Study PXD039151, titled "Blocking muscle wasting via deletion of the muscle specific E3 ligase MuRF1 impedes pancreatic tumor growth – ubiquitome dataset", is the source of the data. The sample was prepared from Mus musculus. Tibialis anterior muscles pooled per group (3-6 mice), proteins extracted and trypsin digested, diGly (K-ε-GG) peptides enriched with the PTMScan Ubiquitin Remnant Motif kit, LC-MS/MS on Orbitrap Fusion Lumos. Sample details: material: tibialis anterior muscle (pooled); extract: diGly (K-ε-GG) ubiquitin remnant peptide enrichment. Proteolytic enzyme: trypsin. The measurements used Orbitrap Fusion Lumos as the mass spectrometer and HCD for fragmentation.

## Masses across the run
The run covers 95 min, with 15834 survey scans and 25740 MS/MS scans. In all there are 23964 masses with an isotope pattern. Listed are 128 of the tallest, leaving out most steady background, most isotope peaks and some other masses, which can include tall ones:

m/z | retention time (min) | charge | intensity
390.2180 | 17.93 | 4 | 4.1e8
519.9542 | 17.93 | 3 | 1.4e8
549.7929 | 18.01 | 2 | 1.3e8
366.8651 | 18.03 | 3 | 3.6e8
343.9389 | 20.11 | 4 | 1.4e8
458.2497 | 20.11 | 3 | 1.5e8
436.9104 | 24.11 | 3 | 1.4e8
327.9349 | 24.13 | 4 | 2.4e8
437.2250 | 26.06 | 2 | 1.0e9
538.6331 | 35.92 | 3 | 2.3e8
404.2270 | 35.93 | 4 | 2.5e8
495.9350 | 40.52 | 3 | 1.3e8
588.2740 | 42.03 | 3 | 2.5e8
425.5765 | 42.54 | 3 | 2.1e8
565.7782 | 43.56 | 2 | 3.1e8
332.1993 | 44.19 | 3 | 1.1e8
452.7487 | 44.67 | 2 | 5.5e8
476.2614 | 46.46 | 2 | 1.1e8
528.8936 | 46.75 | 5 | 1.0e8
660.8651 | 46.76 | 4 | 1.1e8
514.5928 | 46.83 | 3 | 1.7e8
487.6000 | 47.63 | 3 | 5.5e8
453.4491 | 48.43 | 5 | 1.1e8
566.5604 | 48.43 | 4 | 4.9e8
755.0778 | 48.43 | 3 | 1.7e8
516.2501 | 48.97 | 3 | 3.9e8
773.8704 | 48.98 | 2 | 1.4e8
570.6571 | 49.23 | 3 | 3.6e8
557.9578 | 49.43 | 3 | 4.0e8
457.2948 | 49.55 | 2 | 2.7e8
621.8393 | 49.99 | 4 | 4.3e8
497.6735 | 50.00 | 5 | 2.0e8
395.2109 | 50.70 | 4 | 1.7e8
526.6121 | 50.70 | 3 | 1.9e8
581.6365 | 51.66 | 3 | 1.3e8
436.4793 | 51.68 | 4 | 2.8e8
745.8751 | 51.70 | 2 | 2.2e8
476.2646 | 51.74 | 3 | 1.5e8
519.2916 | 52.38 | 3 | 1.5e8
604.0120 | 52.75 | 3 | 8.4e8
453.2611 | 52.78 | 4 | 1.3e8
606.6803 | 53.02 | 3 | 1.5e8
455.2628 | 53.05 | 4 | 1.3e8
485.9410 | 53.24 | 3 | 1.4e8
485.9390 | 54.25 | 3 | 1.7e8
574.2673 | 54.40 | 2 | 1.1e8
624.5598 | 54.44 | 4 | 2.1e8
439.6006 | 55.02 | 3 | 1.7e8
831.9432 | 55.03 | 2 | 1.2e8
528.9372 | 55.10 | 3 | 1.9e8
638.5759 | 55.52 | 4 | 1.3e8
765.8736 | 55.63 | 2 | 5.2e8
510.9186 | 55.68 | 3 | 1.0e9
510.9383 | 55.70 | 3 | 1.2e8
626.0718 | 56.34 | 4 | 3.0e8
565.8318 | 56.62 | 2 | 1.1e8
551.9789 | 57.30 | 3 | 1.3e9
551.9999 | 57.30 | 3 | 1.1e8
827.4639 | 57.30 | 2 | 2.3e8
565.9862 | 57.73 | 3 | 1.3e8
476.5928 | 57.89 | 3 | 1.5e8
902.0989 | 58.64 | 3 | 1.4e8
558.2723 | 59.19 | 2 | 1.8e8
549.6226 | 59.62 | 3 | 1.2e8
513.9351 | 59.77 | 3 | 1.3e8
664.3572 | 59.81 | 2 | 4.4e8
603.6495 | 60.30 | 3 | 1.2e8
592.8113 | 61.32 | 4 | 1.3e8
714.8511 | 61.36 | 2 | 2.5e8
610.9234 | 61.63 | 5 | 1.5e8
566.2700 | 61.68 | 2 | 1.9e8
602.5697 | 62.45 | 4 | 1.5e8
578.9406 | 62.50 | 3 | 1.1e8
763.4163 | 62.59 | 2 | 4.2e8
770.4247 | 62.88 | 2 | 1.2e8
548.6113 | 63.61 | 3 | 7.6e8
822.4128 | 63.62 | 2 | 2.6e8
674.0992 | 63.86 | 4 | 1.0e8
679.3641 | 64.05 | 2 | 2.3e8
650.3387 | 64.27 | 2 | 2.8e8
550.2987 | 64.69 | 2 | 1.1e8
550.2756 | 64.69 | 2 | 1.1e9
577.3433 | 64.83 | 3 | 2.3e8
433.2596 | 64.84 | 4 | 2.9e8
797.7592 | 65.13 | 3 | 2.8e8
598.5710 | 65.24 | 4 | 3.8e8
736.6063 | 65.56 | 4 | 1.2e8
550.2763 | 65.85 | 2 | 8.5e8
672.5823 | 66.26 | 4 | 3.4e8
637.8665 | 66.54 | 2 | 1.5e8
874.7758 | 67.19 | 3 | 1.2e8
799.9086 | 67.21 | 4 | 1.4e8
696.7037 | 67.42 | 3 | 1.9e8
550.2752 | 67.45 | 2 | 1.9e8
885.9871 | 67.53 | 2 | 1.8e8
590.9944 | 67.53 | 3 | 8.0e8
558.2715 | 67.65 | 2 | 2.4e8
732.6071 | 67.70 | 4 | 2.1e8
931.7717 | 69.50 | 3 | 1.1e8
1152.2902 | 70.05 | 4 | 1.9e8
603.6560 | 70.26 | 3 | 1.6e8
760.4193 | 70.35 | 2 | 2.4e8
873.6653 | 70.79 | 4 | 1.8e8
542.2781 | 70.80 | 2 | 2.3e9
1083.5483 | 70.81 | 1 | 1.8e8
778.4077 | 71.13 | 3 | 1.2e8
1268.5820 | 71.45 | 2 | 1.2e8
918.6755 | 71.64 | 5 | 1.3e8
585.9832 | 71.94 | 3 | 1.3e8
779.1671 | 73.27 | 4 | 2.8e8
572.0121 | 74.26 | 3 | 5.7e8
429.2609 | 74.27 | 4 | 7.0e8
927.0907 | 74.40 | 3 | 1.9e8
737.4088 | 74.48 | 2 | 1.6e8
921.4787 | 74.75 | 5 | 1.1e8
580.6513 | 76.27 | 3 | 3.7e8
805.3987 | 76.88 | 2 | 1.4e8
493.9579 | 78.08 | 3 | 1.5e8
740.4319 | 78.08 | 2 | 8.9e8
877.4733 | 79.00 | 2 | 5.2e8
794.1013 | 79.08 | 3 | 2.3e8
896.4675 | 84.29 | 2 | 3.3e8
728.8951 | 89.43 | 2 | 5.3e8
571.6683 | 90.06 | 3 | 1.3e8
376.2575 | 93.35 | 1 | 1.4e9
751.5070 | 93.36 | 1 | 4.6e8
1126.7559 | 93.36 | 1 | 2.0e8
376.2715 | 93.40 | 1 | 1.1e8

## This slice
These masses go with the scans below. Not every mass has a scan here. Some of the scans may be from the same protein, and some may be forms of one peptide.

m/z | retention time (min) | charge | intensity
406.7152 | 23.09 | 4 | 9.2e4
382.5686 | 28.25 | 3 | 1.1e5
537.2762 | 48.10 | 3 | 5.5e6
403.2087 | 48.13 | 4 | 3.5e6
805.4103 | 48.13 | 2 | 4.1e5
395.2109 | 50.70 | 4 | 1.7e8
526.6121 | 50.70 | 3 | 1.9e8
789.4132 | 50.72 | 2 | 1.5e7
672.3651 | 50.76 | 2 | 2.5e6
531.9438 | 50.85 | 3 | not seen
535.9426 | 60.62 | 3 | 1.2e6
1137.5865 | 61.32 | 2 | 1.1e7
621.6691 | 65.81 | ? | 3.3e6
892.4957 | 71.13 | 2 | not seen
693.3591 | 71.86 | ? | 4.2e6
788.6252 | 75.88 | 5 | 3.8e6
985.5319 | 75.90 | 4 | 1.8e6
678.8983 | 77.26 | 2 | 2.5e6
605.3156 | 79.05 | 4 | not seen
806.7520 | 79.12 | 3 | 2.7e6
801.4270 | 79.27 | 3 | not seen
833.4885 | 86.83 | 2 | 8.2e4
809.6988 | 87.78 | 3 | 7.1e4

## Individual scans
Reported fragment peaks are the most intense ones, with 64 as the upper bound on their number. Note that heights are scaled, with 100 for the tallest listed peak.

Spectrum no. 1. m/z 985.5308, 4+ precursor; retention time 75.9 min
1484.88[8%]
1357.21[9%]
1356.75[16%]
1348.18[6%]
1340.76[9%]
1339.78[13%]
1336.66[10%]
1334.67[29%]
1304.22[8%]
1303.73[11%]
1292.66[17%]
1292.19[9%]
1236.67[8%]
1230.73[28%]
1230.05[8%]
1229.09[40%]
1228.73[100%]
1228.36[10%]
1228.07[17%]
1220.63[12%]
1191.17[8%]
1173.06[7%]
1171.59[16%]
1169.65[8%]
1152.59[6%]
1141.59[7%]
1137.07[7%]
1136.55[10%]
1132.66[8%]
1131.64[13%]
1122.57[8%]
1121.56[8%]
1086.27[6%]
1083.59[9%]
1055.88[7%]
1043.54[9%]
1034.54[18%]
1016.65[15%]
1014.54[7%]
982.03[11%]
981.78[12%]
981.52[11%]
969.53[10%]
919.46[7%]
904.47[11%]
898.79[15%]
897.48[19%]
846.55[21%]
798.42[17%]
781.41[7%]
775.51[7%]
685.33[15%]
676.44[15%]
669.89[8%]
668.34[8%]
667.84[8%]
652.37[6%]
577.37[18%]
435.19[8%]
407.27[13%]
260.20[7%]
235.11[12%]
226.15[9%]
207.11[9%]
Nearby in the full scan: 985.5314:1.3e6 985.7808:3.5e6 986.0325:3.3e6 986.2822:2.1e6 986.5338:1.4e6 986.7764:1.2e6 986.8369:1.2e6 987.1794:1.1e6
What each peak is: 260.20 is y2, 407.27 is y3, 577.37 is y5, 676.44 is y6, 775.51 is y7, 846.55 is y8, 1016.65 is y10, 1228.73 is y12, 1484.88 is y14, 235.11 is b2, 435.19 is b4, 685.33 is b6, 798.42 is b7, 897.48 is b8, 1034.54 is b9, 1220.63 is b10, 1334.67 is b11, 667.84 is b11^2, 1171.59 is b20^2, 904.47 is b23^3, 1339.78 is y13-NH3, 669.89 is y13-H2O^2, 207.11 is a2, 226.15 is int PK, 668.34 is b11^2 isotope
Likeliest peptide: YAAELHLVHWNPKYNTFGEALKQPDGIAVVGIFLK
How sure: very high
Protein: Carbonic anhydrase 3 (Ca3, P16015)

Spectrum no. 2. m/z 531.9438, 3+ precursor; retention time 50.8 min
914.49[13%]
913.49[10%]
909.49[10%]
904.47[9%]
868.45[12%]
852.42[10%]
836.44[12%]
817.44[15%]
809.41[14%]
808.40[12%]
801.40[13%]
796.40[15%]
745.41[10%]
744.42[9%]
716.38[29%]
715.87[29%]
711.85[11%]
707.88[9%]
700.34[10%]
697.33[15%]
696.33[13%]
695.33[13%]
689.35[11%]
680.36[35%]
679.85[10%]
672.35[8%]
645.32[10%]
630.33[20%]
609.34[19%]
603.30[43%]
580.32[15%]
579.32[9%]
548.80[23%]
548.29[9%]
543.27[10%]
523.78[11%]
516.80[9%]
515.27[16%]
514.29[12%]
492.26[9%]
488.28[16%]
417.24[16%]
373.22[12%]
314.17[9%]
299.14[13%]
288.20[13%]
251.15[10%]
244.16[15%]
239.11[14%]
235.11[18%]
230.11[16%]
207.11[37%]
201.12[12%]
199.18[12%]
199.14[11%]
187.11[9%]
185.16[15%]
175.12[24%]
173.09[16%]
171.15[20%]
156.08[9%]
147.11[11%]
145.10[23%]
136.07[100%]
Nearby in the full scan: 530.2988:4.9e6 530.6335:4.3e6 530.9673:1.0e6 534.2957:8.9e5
What each peak is: 147.11 is y1, 244.16 is y2, 697.33 is y5, 796.40 is y6, 909.49 is y7, 523.78 is y8^2, 580.32 is y9^2, 680.36 is y11^2, 715.87 is y12^2, 235.11 is b2, 207.11 is a2, 314.17 is int AEL, 136.07 is immonium Y
Likeliest peptide: YAAELHLVHW[+15.9949]NPK
How sure: moderate
Competing matches: YAAELHLVH[+15.9949]WNPK [very low]
Too few site-determining ions to place the modification firmly.
Protein: Carbonic anhydrase 3 (Ca3, P16015), if the peptide is right

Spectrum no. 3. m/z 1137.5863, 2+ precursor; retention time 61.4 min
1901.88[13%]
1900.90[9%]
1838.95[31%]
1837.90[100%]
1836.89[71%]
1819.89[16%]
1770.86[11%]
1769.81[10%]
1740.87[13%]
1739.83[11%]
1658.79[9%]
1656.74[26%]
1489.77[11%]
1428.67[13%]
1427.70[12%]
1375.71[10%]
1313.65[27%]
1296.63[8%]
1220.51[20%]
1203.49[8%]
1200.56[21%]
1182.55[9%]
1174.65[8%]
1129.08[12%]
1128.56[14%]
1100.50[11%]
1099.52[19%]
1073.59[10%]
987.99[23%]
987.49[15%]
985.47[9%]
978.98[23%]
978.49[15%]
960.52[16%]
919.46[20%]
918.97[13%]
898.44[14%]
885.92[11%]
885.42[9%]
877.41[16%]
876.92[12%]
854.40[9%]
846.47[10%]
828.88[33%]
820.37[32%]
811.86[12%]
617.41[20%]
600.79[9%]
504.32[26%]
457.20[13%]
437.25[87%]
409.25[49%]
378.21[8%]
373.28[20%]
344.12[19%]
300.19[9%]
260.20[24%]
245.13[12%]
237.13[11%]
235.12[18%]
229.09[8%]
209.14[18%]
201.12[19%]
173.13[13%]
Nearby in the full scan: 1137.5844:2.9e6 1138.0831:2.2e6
What each peak is: nothing assigned
Likeliest peptide: no confident match

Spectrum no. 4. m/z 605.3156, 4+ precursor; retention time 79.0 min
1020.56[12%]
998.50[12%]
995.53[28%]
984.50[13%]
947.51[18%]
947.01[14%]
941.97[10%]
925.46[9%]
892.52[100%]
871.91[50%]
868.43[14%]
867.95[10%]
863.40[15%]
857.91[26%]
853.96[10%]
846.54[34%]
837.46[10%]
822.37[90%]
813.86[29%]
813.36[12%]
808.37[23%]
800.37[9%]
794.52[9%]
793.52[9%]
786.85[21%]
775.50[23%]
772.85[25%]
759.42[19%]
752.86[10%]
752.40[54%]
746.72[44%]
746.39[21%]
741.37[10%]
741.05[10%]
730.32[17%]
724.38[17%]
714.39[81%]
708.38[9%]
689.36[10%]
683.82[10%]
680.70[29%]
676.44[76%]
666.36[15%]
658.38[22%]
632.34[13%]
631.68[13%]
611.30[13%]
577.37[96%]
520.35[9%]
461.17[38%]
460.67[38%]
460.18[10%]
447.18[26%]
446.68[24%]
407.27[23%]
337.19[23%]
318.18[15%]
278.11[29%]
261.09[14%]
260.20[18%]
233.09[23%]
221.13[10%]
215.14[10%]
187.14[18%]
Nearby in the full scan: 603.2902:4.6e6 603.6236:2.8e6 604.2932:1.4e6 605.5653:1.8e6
Compared with scan 1, the neutral mass is about 1520.86 Da lighter. Recurring here: scan 1's y2, y3, y5, y6, y7 and y8.
What each peak is: 260.20 is y2, 407.27 is y3, 520.35 is y4, 577.37 is y5, 676.44 is y6, 775.50 is y7, 846.54 is y8, 947.01 is y18^2, 631.68 is y18^3, 1020.56 is y19^2, 680.70 is y19^3, 714.39 is y20^3, 752.40 is y21^3, 278.11 is b2, 730.32 is b13^2, 786.85 is b14^2, 822.37 is b15^2, 871.91 is b16^2, 689.36 is y13-NH3^2, 261.09 is b2-NH3, 813.36 is b15-H2O^2, 813.86 is b15-NH3^2, 863.40 is b16-NH3^2, 318.18 is int GIF, 947.51 is y18^2 isotope
Likeliest peptide: YNTFGEALKQPDGIAVVGIFLK plus a calcium ion in place of two protons (+37.947 Da), site not determined
How sure: high
Protein: Carbonic anhydrase 3 (Ca3, P16015)

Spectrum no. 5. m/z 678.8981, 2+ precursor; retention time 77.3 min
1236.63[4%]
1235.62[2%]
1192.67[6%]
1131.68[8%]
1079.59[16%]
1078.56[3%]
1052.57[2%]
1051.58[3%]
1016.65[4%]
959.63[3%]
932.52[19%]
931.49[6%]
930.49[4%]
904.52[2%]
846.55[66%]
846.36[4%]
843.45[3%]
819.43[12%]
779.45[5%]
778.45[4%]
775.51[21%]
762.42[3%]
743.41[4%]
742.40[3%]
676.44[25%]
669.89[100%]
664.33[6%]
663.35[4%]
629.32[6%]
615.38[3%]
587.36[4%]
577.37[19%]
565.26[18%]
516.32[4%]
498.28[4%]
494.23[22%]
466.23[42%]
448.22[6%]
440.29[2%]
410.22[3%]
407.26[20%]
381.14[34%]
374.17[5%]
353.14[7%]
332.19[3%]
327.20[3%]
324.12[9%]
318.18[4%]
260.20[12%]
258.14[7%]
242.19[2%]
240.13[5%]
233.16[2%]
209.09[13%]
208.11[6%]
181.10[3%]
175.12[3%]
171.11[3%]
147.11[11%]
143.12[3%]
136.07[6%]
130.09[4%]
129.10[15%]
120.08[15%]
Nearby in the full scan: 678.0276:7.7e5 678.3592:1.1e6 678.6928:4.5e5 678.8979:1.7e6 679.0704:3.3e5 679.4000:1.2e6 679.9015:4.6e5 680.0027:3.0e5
Compared with scan 1, this peptide measures about 2582.31 Da lighter. Shared peaks include that scan's y2, y3, y5, y6, y7, y8 and y10.
What each peak is: 147.11 is y1, 260.20 is y2, 407.26 is y3, 577.37 is y5, 676.44 is y6, 775.51 is y7, 846.55 is y8, 959.63 is y9, 1016.65 is y10, 1131.68 is y11, 129.10 is y1-H2O, 130.09 is y1-NH3, 242.19 is y2-H2O, 208.11 is b2-H2O, 209.09 is b2-NH3, 324.12 is b3-NH3, 381.14 is b4-NH3, 494.23 is b5-NH3, 565.26 is b6-NH3, 663.35 is b7-H2O, 664.33 is b7-NH3, 762.42 is b8-H2O, 819.43 is b9-H2O, 932.52 is b10-H2O, 1079.59 is b11-H2O, 1192.67 is b12-H2O, 669.89 is parent-H2O^2, 318.18 is int GIF, 327.20 is int AVVG, 120.08 is immonium F
Likeliest peptide: QPDGIAVVGIFLK
How sure: very high
Protein: Carbonic anhydrase 3 (Ca3, P16015)
Probable second peptide in the scan: LGNTQGIISAFSTIMSVHR [z=3] - 171.11 is b2, 175.12 is y1, 498.28 is y4, 629.32 is y5, 742.40 is y6, 843.45 is y7, 930.49 is y8, 1235.62 is y11

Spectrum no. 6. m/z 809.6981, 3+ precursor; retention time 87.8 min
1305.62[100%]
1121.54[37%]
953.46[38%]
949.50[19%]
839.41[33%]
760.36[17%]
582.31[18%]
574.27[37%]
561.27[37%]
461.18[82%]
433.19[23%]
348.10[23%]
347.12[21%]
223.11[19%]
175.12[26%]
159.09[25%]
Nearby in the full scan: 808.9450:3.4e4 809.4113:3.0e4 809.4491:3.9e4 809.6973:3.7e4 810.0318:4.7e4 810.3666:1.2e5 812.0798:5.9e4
What each peak is: 175.12 is y1, 582.31 is y4, 839.41 is y7, 953.46 is y8, 1121.54 is y10, 561.27 is y10^2, 1305.62 is y12, 348.10 is b3, 461.18 is b4, 574.27 is b5, 760.36 is b6, 347.12 is int WC[+57.0215], 159.09 is immonium W
Likeliest peptide: C[+39.9949]GFLLWC[+57.0215]MAPSPANGAEMLYR
How sure: moderate
Protein: Receptor expression-enhancing protein 5 (Reep5, Q60870), if the peptide is right

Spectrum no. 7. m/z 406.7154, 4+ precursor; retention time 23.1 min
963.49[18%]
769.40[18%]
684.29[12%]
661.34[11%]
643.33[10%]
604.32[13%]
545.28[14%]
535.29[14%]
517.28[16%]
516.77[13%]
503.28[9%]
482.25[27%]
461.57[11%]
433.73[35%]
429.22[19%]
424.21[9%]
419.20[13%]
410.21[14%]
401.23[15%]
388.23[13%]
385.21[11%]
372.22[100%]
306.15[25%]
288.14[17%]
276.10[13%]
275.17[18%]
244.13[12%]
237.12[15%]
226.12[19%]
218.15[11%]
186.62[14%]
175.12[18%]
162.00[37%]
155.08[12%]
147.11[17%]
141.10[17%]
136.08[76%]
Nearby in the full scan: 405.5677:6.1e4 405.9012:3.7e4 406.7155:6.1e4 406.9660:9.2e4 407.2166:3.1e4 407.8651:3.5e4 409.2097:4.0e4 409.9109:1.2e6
What each peak is: 147.11 is y1, 218.15 is y2, 275.17 is y3, 372.22 is y4, 186.62 is y4^2, 535.29 is y5, 769.40 is y7, 385.21 is y7^2, 433.73 is y8^2, 963.49 is y9, 482.25 is y9^2, 661.34 is b5, 545.28 is b9^2, 643.33 is b5-H2O, 155.08 is int PG, 226.12 is int PGA, 419.20 is int PPSH, 429.22 is int HPPP, 136.08 is immonium Y
Likeliest peptide: K[+114.0429]PPSHPPPHYPGAK
How sure: very high
Protein: Dysferlin (Dysf, Q9ESD7)

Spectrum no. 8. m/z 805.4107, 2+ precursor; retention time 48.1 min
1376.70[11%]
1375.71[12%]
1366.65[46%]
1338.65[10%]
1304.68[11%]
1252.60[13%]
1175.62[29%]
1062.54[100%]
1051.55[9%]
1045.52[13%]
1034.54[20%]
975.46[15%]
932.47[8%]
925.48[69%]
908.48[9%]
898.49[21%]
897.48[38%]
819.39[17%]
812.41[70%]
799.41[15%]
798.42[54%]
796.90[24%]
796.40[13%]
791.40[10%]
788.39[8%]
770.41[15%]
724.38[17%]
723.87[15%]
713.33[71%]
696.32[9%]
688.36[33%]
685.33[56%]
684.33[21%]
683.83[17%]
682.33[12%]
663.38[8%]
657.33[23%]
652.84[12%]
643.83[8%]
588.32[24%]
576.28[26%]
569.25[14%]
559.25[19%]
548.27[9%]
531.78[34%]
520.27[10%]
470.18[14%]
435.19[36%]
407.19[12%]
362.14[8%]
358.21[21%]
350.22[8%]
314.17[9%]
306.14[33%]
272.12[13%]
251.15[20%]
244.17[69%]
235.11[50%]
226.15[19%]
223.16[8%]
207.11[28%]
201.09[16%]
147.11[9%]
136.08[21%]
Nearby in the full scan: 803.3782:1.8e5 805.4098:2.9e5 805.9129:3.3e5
Against scan 1, this peptide measures about 2329.29 Da lighter. Shared peaks include scan 1's b2, b4, b6, b7, b8 and b9.
What each peak is: 147.11 is y1, 244.17 is y2, 358.21 is y3, 576.28 is y4, 713.33 is y5, 812.41 is y6, 925.48 is y7, 1062.54 is y8, 531.78 is y8^2, 1175.62 is y9, 588.32 is y9^2, 1304.68 is y10, 652.84 is y10^2, 1375.71 is y11, 688.36 is y11^2, 723.87 is y12^2, 235.11 is b2, 306.14 is b3, 435.19 is b4, 548.27 is b5, 685.33 is b6, 798.42 is b7, 897.48 is b8, 1034.54 is b9, 1252.60 is b10, 1366.65 is b11, 683.83 is b11^2, 226.15 is y2-H2O, 559.25 is y4-NH3, 696.32 is y5-NH3, 1045.52 is y8-NH3, 643.83 is y10-H2O^2, 207.11 is a2, 407.19 is a4, 520.27 is a5, 657.33 is a6, 770.41 is a7, 1338.65 is a11, 796.40 is parent-H2O^2, 796.90 is parent-NH3^2, 201.09 is int AE, 223.16 is int LH-CO, 251.15 is int LH, 272.12 is int AAE, 314.17 is int AEL, 350.22 is int HLV, 470.18 is int HW[+31.9898]N, 569.25 is int VHW[+31.9898]N, 136.08 is immonium Y, 684.33 is b11^2 isotope, 724.38 is y12^2 isotope
Likeliest peptide: YAAELHLVHW[+31.9898]NPK
How sure: high
Protein: Carbonic anhydrase 3 (Ca3, P16015)

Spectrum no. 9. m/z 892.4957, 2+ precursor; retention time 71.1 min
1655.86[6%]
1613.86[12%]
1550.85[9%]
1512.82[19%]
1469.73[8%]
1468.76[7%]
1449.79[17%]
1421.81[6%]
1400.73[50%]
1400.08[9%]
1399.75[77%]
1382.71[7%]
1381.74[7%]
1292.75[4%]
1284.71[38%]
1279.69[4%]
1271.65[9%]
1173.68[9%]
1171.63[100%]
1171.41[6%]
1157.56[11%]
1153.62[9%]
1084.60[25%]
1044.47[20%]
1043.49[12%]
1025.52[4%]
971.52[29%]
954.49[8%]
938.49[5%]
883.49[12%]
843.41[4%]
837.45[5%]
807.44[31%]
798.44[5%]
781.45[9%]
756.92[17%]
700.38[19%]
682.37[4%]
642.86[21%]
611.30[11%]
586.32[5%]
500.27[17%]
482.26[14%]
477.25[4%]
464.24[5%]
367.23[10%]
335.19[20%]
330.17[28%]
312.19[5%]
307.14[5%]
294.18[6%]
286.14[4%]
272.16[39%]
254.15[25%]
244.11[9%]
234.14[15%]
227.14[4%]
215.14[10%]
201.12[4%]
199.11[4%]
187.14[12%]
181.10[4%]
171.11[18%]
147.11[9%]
What each peak is: 147.11 is y1, 234.14 is y2, 335.19 is y3, 1084.60 is y10, 1284.71 is y12, 642.86 is y12^2, 1399.75 is y13, 1512.82 is y14, 756.92 is y14^2, 272.16 is b3, 500.27 is b5, 1449.79 is b14, 1550.85 is b15, 1381.74 is y13-H2O, 1382.71 is y13-NH3, 254.15 is b3-H2O, 367.23 is b4-H2O, 482.26 is b5-H2O, 682.37 is b7-H2O, 883.49 is parent-H2O^2, 171.11 is int VA, 187.14 is int LT-CO, 201.12 is int SI, 215.14 is int LT
Likeliest peptide: SALLDSIQN[-17.0265]LQVALTSK
How sure: very low
Competing matches: SALLDSIQNLQ[-17.0265]VALTSK [very low]; SALLDSIQ[-17.0265]NLQVALTSK [very low]
Too few site-determining ions to place the modification firmly.
Protein: Collagen alpha-3(VI) chain (Col6a3, E9PWQ3), if the peptide is right

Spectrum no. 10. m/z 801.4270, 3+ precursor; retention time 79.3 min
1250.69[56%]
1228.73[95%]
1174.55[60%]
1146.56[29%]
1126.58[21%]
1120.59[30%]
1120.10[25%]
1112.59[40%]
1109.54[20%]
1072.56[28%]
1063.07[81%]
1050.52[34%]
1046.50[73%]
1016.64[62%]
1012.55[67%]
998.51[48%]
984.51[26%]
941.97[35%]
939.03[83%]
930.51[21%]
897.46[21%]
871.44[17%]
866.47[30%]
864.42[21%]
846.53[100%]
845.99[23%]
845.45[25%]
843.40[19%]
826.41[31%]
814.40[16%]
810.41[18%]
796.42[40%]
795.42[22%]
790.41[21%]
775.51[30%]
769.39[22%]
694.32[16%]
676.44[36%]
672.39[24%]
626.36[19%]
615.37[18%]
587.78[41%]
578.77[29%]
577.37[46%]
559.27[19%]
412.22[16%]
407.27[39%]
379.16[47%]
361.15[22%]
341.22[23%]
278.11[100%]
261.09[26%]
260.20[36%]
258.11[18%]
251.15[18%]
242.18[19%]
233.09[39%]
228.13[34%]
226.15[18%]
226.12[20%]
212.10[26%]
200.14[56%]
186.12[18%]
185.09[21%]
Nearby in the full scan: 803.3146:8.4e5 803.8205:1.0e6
Relative to scan 4, this peptide measures about 15.97 Da lighter. Shared peaks include that scan's b2, y2, y3, y5, y6, y7 and y8. Moved by the same mass, divided by the ion's charge: scan 4's y18^2 to 939.03, y19^2 to 1012.55.
What each peak is: 260.20 is y2, 407.27 is y3, 577.37 is y5, 676.44 is y6, 775.51 is y7, 846.53 is y8, 1016.64 is y10, 1228.73 is y12, 939.03 is y18^2, 1012.55 is y19^2, 1063.07 is y20^2, 1120.10 is y21^2, 278.11 is b2, 379.16 is b3, 1046.50 is b9, 1174.55 is b10, 587.78 is b10^2, 814.40 is b15^2, 941.97 is b18^2, 998.51 is b19^2, 242.18 is y2-H2O, 930.51 is y18-NH3^2, 261.09 is b2-NH3, 361.15 is b3-H2O, 578.77 is b10-H2O^2, 1146.56 is a10, 795.42 is parent-H2O^3, 226.12 is int QP, 341.22 is int GIAV
Likeliest peptide: YNTFGEALKQPDGIAVVGIFLK plus a sodium ion in place of a proton (+21.982 Da), site not determined
How sure: high
Protein: Carbonic anhydrase 3 (Ca3, P16015)

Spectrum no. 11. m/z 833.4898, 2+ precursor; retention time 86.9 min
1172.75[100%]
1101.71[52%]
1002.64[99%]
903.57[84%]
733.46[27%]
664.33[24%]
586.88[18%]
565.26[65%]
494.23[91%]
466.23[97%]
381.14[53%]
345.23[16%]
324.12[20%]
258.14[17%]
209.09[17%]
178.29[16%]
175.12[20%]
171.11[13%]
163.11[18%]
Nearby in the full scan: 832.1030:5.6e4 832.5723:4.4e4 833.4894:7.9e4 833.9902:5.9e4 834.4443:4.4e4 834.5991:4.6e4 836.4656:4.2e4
What each peak is: 175.12 is y1, 345.23 is y3, 733.46 is y6, 903.57 is y8, 1002.64 is y9, 1101.71 is y10, 1172.75 is y11, 586.88 is y11^2, 209.09 is b2, 324.12 is b3, 381.14 is b4, 494.23 is b5, 565.26 is b6, 664.33 is b7, 466.23 is a5, 171.11 is int GI
Likeliest peptide: [-17.0265]-QPDGIAVVGIFLKIGR
How sure: very high
Protein: Carbonic anhydrase 3 (Ca3, P16015)

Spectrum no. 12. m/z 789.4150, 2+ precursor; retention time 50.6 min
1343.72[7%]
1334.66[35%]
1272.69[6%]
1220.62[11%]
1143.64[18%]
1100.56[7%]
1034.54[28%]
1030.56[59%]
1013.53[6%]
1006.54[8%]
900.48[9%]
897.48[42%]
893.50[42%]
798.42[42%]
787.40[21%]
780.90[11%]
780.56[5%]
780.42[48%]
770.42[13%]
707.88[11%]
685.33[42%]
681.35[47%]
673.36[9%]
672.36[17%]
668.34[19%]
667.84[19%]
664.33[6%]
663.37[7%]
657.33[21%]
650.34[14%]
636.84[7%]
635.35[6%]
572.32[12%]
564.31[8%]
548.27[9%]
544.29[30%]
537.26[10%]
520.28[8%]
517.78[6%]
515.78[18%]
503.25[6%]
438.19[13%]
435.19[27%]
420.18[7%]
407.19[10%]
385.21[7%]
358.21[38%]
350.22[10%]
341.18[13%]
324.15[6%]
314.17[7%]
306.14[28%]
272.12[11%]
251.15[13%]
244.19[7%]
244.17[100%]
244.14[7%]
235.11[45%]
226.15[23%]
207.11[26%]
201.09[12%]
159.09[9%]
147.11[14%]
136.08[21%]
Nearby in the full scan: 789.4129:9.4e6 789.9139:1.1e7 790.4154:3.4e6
Relative to scan 8, this peptide measures about 31.99 Da lighter. The peaks in common include scan 8's b5, b6, b7, b8, b9, y1, y2 and y3. Shifted by that mass, divided by the ion's charge: scan 8's b10 to 1220.62, b11 to 1334.66, b11^2 to 667.84, y4 to 544.29, y5 to 681.35.
What each peak is: 147.11 is y1, 244.17 is y2, 358.21 is y3, 544.29 is y4, 681.35 is y5, 780.42 is y6, 893.50 is y7, 1030.56 is y8, 515.78 is y8^2, 1143.64 is y9, 572.32 is y9^2, 1272.69 is y10, 636.84 is y10^2, 1343.72 is y11, 672.36 is y11^2, 707.88 is y12^2, 235.11 is b2, 306.14 is b3, 435.19 is b4, 548.27 is b5, 685.33 is b6, 798.42 is b7, 897.48 is b8, 1034.54 is b9, 517.78 is b9^2, 1220.62 is b10, 1334.66 is b11, 667.84 is b11^2, 226.15 is y2-H2O, 341.18 is y3-NH3, 1013.53 is y8-NH3, 207.11 is a2, 407.19 is a4, 520.28 is a5, 657.33 is a6, 770.42 is a7, 1006.54 is a9, 780.90 is parent-NH3^2, 201.09 is int AE, 251.15 is int LH, 272.12 is int AAE, 314.17 is int AEL, 324.15 is int HW, 350.22 is int HLV, 385.21 is int AAEL, 438.19 is int HWN, 537.26 is int VHWN, 136.08 is immonium Y, 159.09 is immonium W, 668.34 is b11^2 isotope
Likeliest peptide: YAAELHLVHWNPK
How sure: very high
Protein: Carbonic anhydrase 3 (Ca3, P16015)

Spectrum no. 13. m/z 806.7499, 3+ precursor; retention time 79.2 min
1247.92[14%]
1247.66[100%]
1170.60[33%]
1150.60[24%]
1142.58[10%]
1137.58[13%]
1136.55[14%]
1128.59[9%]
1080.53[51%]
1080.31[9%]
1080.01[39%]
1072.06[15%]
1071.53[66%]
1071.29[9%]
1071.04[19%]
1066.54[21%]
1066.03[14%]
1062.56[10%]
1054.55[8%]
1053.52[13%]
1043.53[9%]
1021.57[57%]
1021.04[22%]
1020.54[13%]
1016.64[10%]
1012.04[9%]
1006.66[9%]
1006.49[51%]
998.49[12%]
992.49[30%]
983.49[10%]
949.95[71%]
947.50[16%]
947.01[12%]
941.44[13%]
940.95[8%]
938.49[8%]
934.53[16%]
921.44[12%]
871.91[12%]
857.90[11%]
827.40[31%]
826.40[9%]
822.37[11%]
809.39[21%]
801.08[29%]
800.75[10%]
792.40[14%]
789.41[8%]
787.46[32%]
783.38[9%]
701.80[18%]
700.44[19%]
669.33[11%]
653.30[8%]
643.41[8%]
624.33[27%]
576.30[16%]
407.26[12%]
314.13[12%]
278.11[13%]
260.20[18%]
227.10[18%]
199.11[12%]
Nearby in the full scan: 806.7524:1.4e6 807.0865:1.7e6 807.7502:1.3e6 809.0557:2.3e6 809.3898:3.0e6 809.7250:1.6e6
What each peak is: 643.41 is y5, 700.44 is y6, 787.46 is y7, 934.53 is y8, 1021.57 is y9, 1150.60 is y10, 1247.66 is y11, 624.33 is y11^2, 669.33 is b6, 827.40 is b8, 1071.53 is b10, 1170.60 is b11, 1043.53 is y19-H2O^2, 809.39 is b8-H2O, 1053.52 is b10-H2O, 800.75 is parent-NH3^3, 314.13 is int PES, 801.08 is parent-NH3^3 isotope
Likeliest peptide: EAIFHAGTPFVPESFSGLELLR at M+1
How sure: high
Protein: Myozenin-3 (Myoz3, Q8R4E4)

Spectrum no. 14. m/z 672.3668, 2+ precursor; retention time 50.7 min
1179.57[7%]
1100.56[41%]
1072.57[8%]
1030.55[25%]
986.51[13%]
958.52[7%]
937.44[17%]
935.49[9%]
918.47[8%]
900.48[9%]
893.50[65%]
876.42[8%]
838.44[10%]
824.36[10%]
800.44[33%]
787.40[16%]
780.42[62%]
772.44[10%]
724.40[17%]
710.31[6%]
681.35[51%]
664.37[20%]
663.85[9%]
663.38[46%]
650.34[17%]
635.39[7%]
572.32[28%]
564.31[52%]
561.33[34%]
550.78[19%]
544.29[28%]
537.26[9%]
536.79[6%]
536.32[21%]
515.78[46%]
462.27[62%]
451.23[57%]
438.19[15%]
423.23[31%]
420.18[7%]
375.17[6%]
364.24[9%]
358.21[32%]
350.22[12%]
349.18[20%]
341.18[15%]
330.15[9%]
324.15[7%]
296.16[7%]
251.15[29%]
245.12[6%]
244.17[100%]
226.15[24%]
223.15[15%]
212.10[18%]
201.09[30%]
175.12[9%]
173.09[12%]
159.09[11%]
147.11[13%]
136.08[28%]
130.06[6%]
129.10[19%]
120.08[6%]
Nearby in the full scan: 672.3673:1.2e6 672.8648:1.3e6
Relative to scan 12, the neutral mass is about 234.10 Da lighter. The peaks in common include scan 12's y3, y4, y5, y6, y7, y8, y8^2 and y9^2. Moved by the same mass: scan 12's b4 to 201.09 (b2 here), b6 to 451.23 (b4 here), b7 to 564.31 (b5 here), b8 to 663.38 (b6 here), b9 to 800.44 (b7 here).
What each peak is: 147.11 is y1, 244.17 is y2, 358.21 is y3, 544.29 is y4, 681.35 is y5, 780.42 is y6, 893.50 is y7, 1030.55 is y8, 515.78 is y8^2, 572.32 is y9^2, 201.09 is b2, 451.23 is b4, 564.31 is b5, 663.38 is b6, 800.44 is b7, 986.51 is b8, 1100.56 is b9, 550.78 is b9^2, 129.10 is y1-H2O, 226.15 is y2-H2O, 296.16 is b3-H2O, 173.09 is a2, 423.23 is a4, 536.32 is a5, 635.39 is a6, 772.44 is a7, 958.52 is a8, 1072.57 is a9, 663.85 is parent-NH3^2, 212.10 is int NP, 223.15 is int LH-CO, 251.15 is int LH, 324.15 is int HW, 350.22 is int HLV, 364.24 is int LHL, 438.19 is int HWN, 537.26 is int VHWN, 159.09 is immonium W
Likeliest peptide: AELHLVHWNPK
How sure: very high
Protein: Carbonic anhydrase 3 (Ca3, P16015)

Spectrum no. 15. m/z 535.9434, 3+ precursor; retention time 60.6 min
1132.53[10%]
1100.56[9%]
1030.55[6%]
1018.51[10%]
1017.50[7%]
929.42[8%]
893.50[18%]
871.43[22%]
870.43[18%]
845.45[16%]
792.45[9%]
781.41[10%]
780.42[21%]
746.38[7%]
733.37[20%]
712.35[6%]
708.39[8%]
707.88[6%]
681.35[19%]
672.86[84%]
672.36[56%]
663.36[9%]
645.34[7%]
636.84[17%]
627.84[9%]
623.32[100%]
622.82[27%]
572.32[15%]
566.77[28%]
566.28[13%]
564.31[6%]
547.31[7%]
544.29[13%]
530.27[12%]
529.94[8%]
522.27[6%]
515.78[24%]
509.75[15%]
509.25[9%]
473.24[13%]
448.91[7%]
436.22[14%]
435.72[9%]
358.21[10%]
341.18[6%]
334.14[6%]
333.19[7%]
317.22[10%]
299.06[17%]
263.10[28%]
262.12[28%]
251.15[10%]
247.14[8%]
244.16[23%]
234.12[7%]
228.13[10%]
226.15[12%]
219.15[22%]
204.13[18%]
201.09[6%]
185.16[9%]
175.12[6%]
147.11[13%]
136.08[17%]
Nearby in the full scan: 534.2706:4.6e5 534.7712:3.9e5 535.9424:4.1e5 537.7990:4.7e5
Against scan 12, this peptide measures about 27.99 Da heavier. Recurring here: scan 12's y6, y7, y8, y8^2, y9^2, y10^2, y11^2 and y12^2. Moved by the same mass: that scan's b2 to 263.10, b3 to 334.14.
What each peak is: 147.11 is y1, 244.16 is y2, 358.21 is y3, 544.29 is y4, 681.35 is y5, 341.18 is y5^2, 780.42 is y6, 893.50 is y7, 1030.55 is y8, 515.78 is y8^2, 572.32 is y9^2, 636.84 is y10^2, 672.36 is y11^2, 707.88 is y12^2, 263.10 is b2, 334.14 is b3, 226.15 is y2-H2O, 627.84 is y10-H2O^2, 663.36 is y11-H2O^2, 529.94 is parent-H2O^3, 136.08 is immonium Y, 530.27 is parent-H2O^3 isotope, 672.86 is y11^2 isotope, 708.39 is y12^2 isotope
Likeliest peptide: [+27.9949]-YAAELHLVHWNPK
How sure: high
Protein: Carbonic anhydrase 3 (Ca3, P16015)

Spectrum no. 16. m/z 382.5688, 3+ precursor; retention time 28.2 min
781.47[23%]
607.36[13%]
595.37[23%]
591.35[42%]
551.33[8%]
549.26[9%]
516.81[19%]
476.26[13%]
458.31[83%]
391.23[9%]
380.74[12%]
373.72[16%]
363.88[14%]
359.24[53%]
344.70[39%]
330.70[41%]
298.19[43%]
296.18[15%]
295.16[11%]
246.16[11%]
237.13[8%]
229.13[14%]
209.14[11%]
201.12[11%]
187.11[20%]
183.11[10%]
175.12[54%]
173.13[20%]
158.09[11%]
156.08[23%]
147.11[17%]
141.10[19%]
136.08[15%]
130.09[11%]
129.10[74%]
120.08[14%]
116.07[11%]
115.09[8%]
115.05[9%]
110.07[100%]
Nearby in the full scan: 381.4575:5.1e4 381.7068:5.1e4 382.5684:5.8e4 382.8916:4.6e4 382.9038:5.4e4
What each peak is: 175.12 is y1, 246.16 is y2, 359.24 is y3, 458.31 is y4, 595.37 is y5, 298.19 is y5^2, 781.47 is y7, 391.23 is y7^2, 551.33 is b5, 344.70 is b6^2, 158.09 is y1-NH3, 229.13 is y2-NH3, 187.11 is int VS, 110.07 is immonium H
Likeliest peptide: HKVSVHVLAR
How sure: very high
Protein: Insulin-degrading enzyme (Ide, Q9JHR7)

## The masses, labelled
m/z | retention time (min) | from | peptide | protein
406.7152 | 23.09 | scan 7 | K[+114.0429]PPSHPPPHYPGAK | Dysf
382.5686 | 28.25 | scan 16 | HKVSVHVLAR | Ide
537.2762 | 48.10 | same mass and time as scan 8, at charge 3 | YAAELHLVHW[+31.9898]NPK | Ca3
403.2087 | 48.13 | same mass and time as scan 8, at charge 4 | YAAELHLVHW[+31.9898]NPK | Ca3
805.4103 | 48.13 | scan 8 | YAAELHLVHW[+31.9898]NPK | Ca3
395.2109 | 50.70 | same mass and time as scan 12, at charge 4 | YAAELHLVHWNPK | Ca3
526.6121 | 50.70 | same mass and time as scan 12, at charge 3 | YAAELHLVHWNPK | Ca3
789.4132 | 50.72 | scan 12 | YAAELHLVHWNPK | Ca3
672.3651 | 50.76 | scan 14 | AELHLVHWNPK | Ca3
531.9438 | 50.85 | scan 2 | YAAELHLVHW[+15.9949]NPK (uncertain) | Ca3, if the peptide is right
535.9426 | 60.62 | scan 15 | [+27.9949]-YAAELHLVHWNPK | Ca3
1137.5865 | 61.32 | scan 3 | unlabelled | -
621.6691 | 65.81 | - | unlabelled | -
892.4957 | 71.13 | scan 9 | SALLDSIQN[-17.0265]LQVALTSK (only a guess) | Col6a3, if the peptide is right
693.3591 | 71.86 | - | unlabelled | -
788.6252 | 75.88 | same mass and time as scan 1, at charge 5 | YAAELHLVHWNPKYNTFGEALKQPDGIAVVGIFLK | Ca3
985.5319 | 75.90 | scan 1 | YAAELHLVHWNPKYNTFGEALKQPDGIAVVGIFLK | Ca3
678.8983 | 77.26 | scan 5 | QPDGIAVVGIFLK | Ca3
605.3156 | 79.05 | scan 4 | YNTFGEALKQPDGIAVVGIFLK and a calcium ion in place of two protons (+37.947 Da), position not fixed by the fragments | Ca3
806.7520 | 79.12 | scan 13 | EAIFHAGTPFVPESFSGLELLR at M+1 | Myoz3
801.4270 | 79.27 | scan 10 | YNTFGEALKQPDGIAVVGIFLK and a sodium ion in place of a proton (+21.982 Da), position not fixed by the fragments | Ca3
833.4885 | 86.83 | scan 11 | [-17.0265]-QPDGIAVVGIFLKIGR | Ca3
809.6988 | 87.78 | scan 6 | C[+39.9949]GFLLWC[+57.0215]MAPSPANGAEMLYR (uncertain) | Reep5, if the peptide is right

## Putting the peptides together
- Scans 1, 4, 5, 8, 10, 11, 12, 14 and 15: 6 peptides of Carbonic anhydrase 3 (Ca3, P16015). These scans cover residues 114-151 of its 260 residues. Scan 2 may belong here too.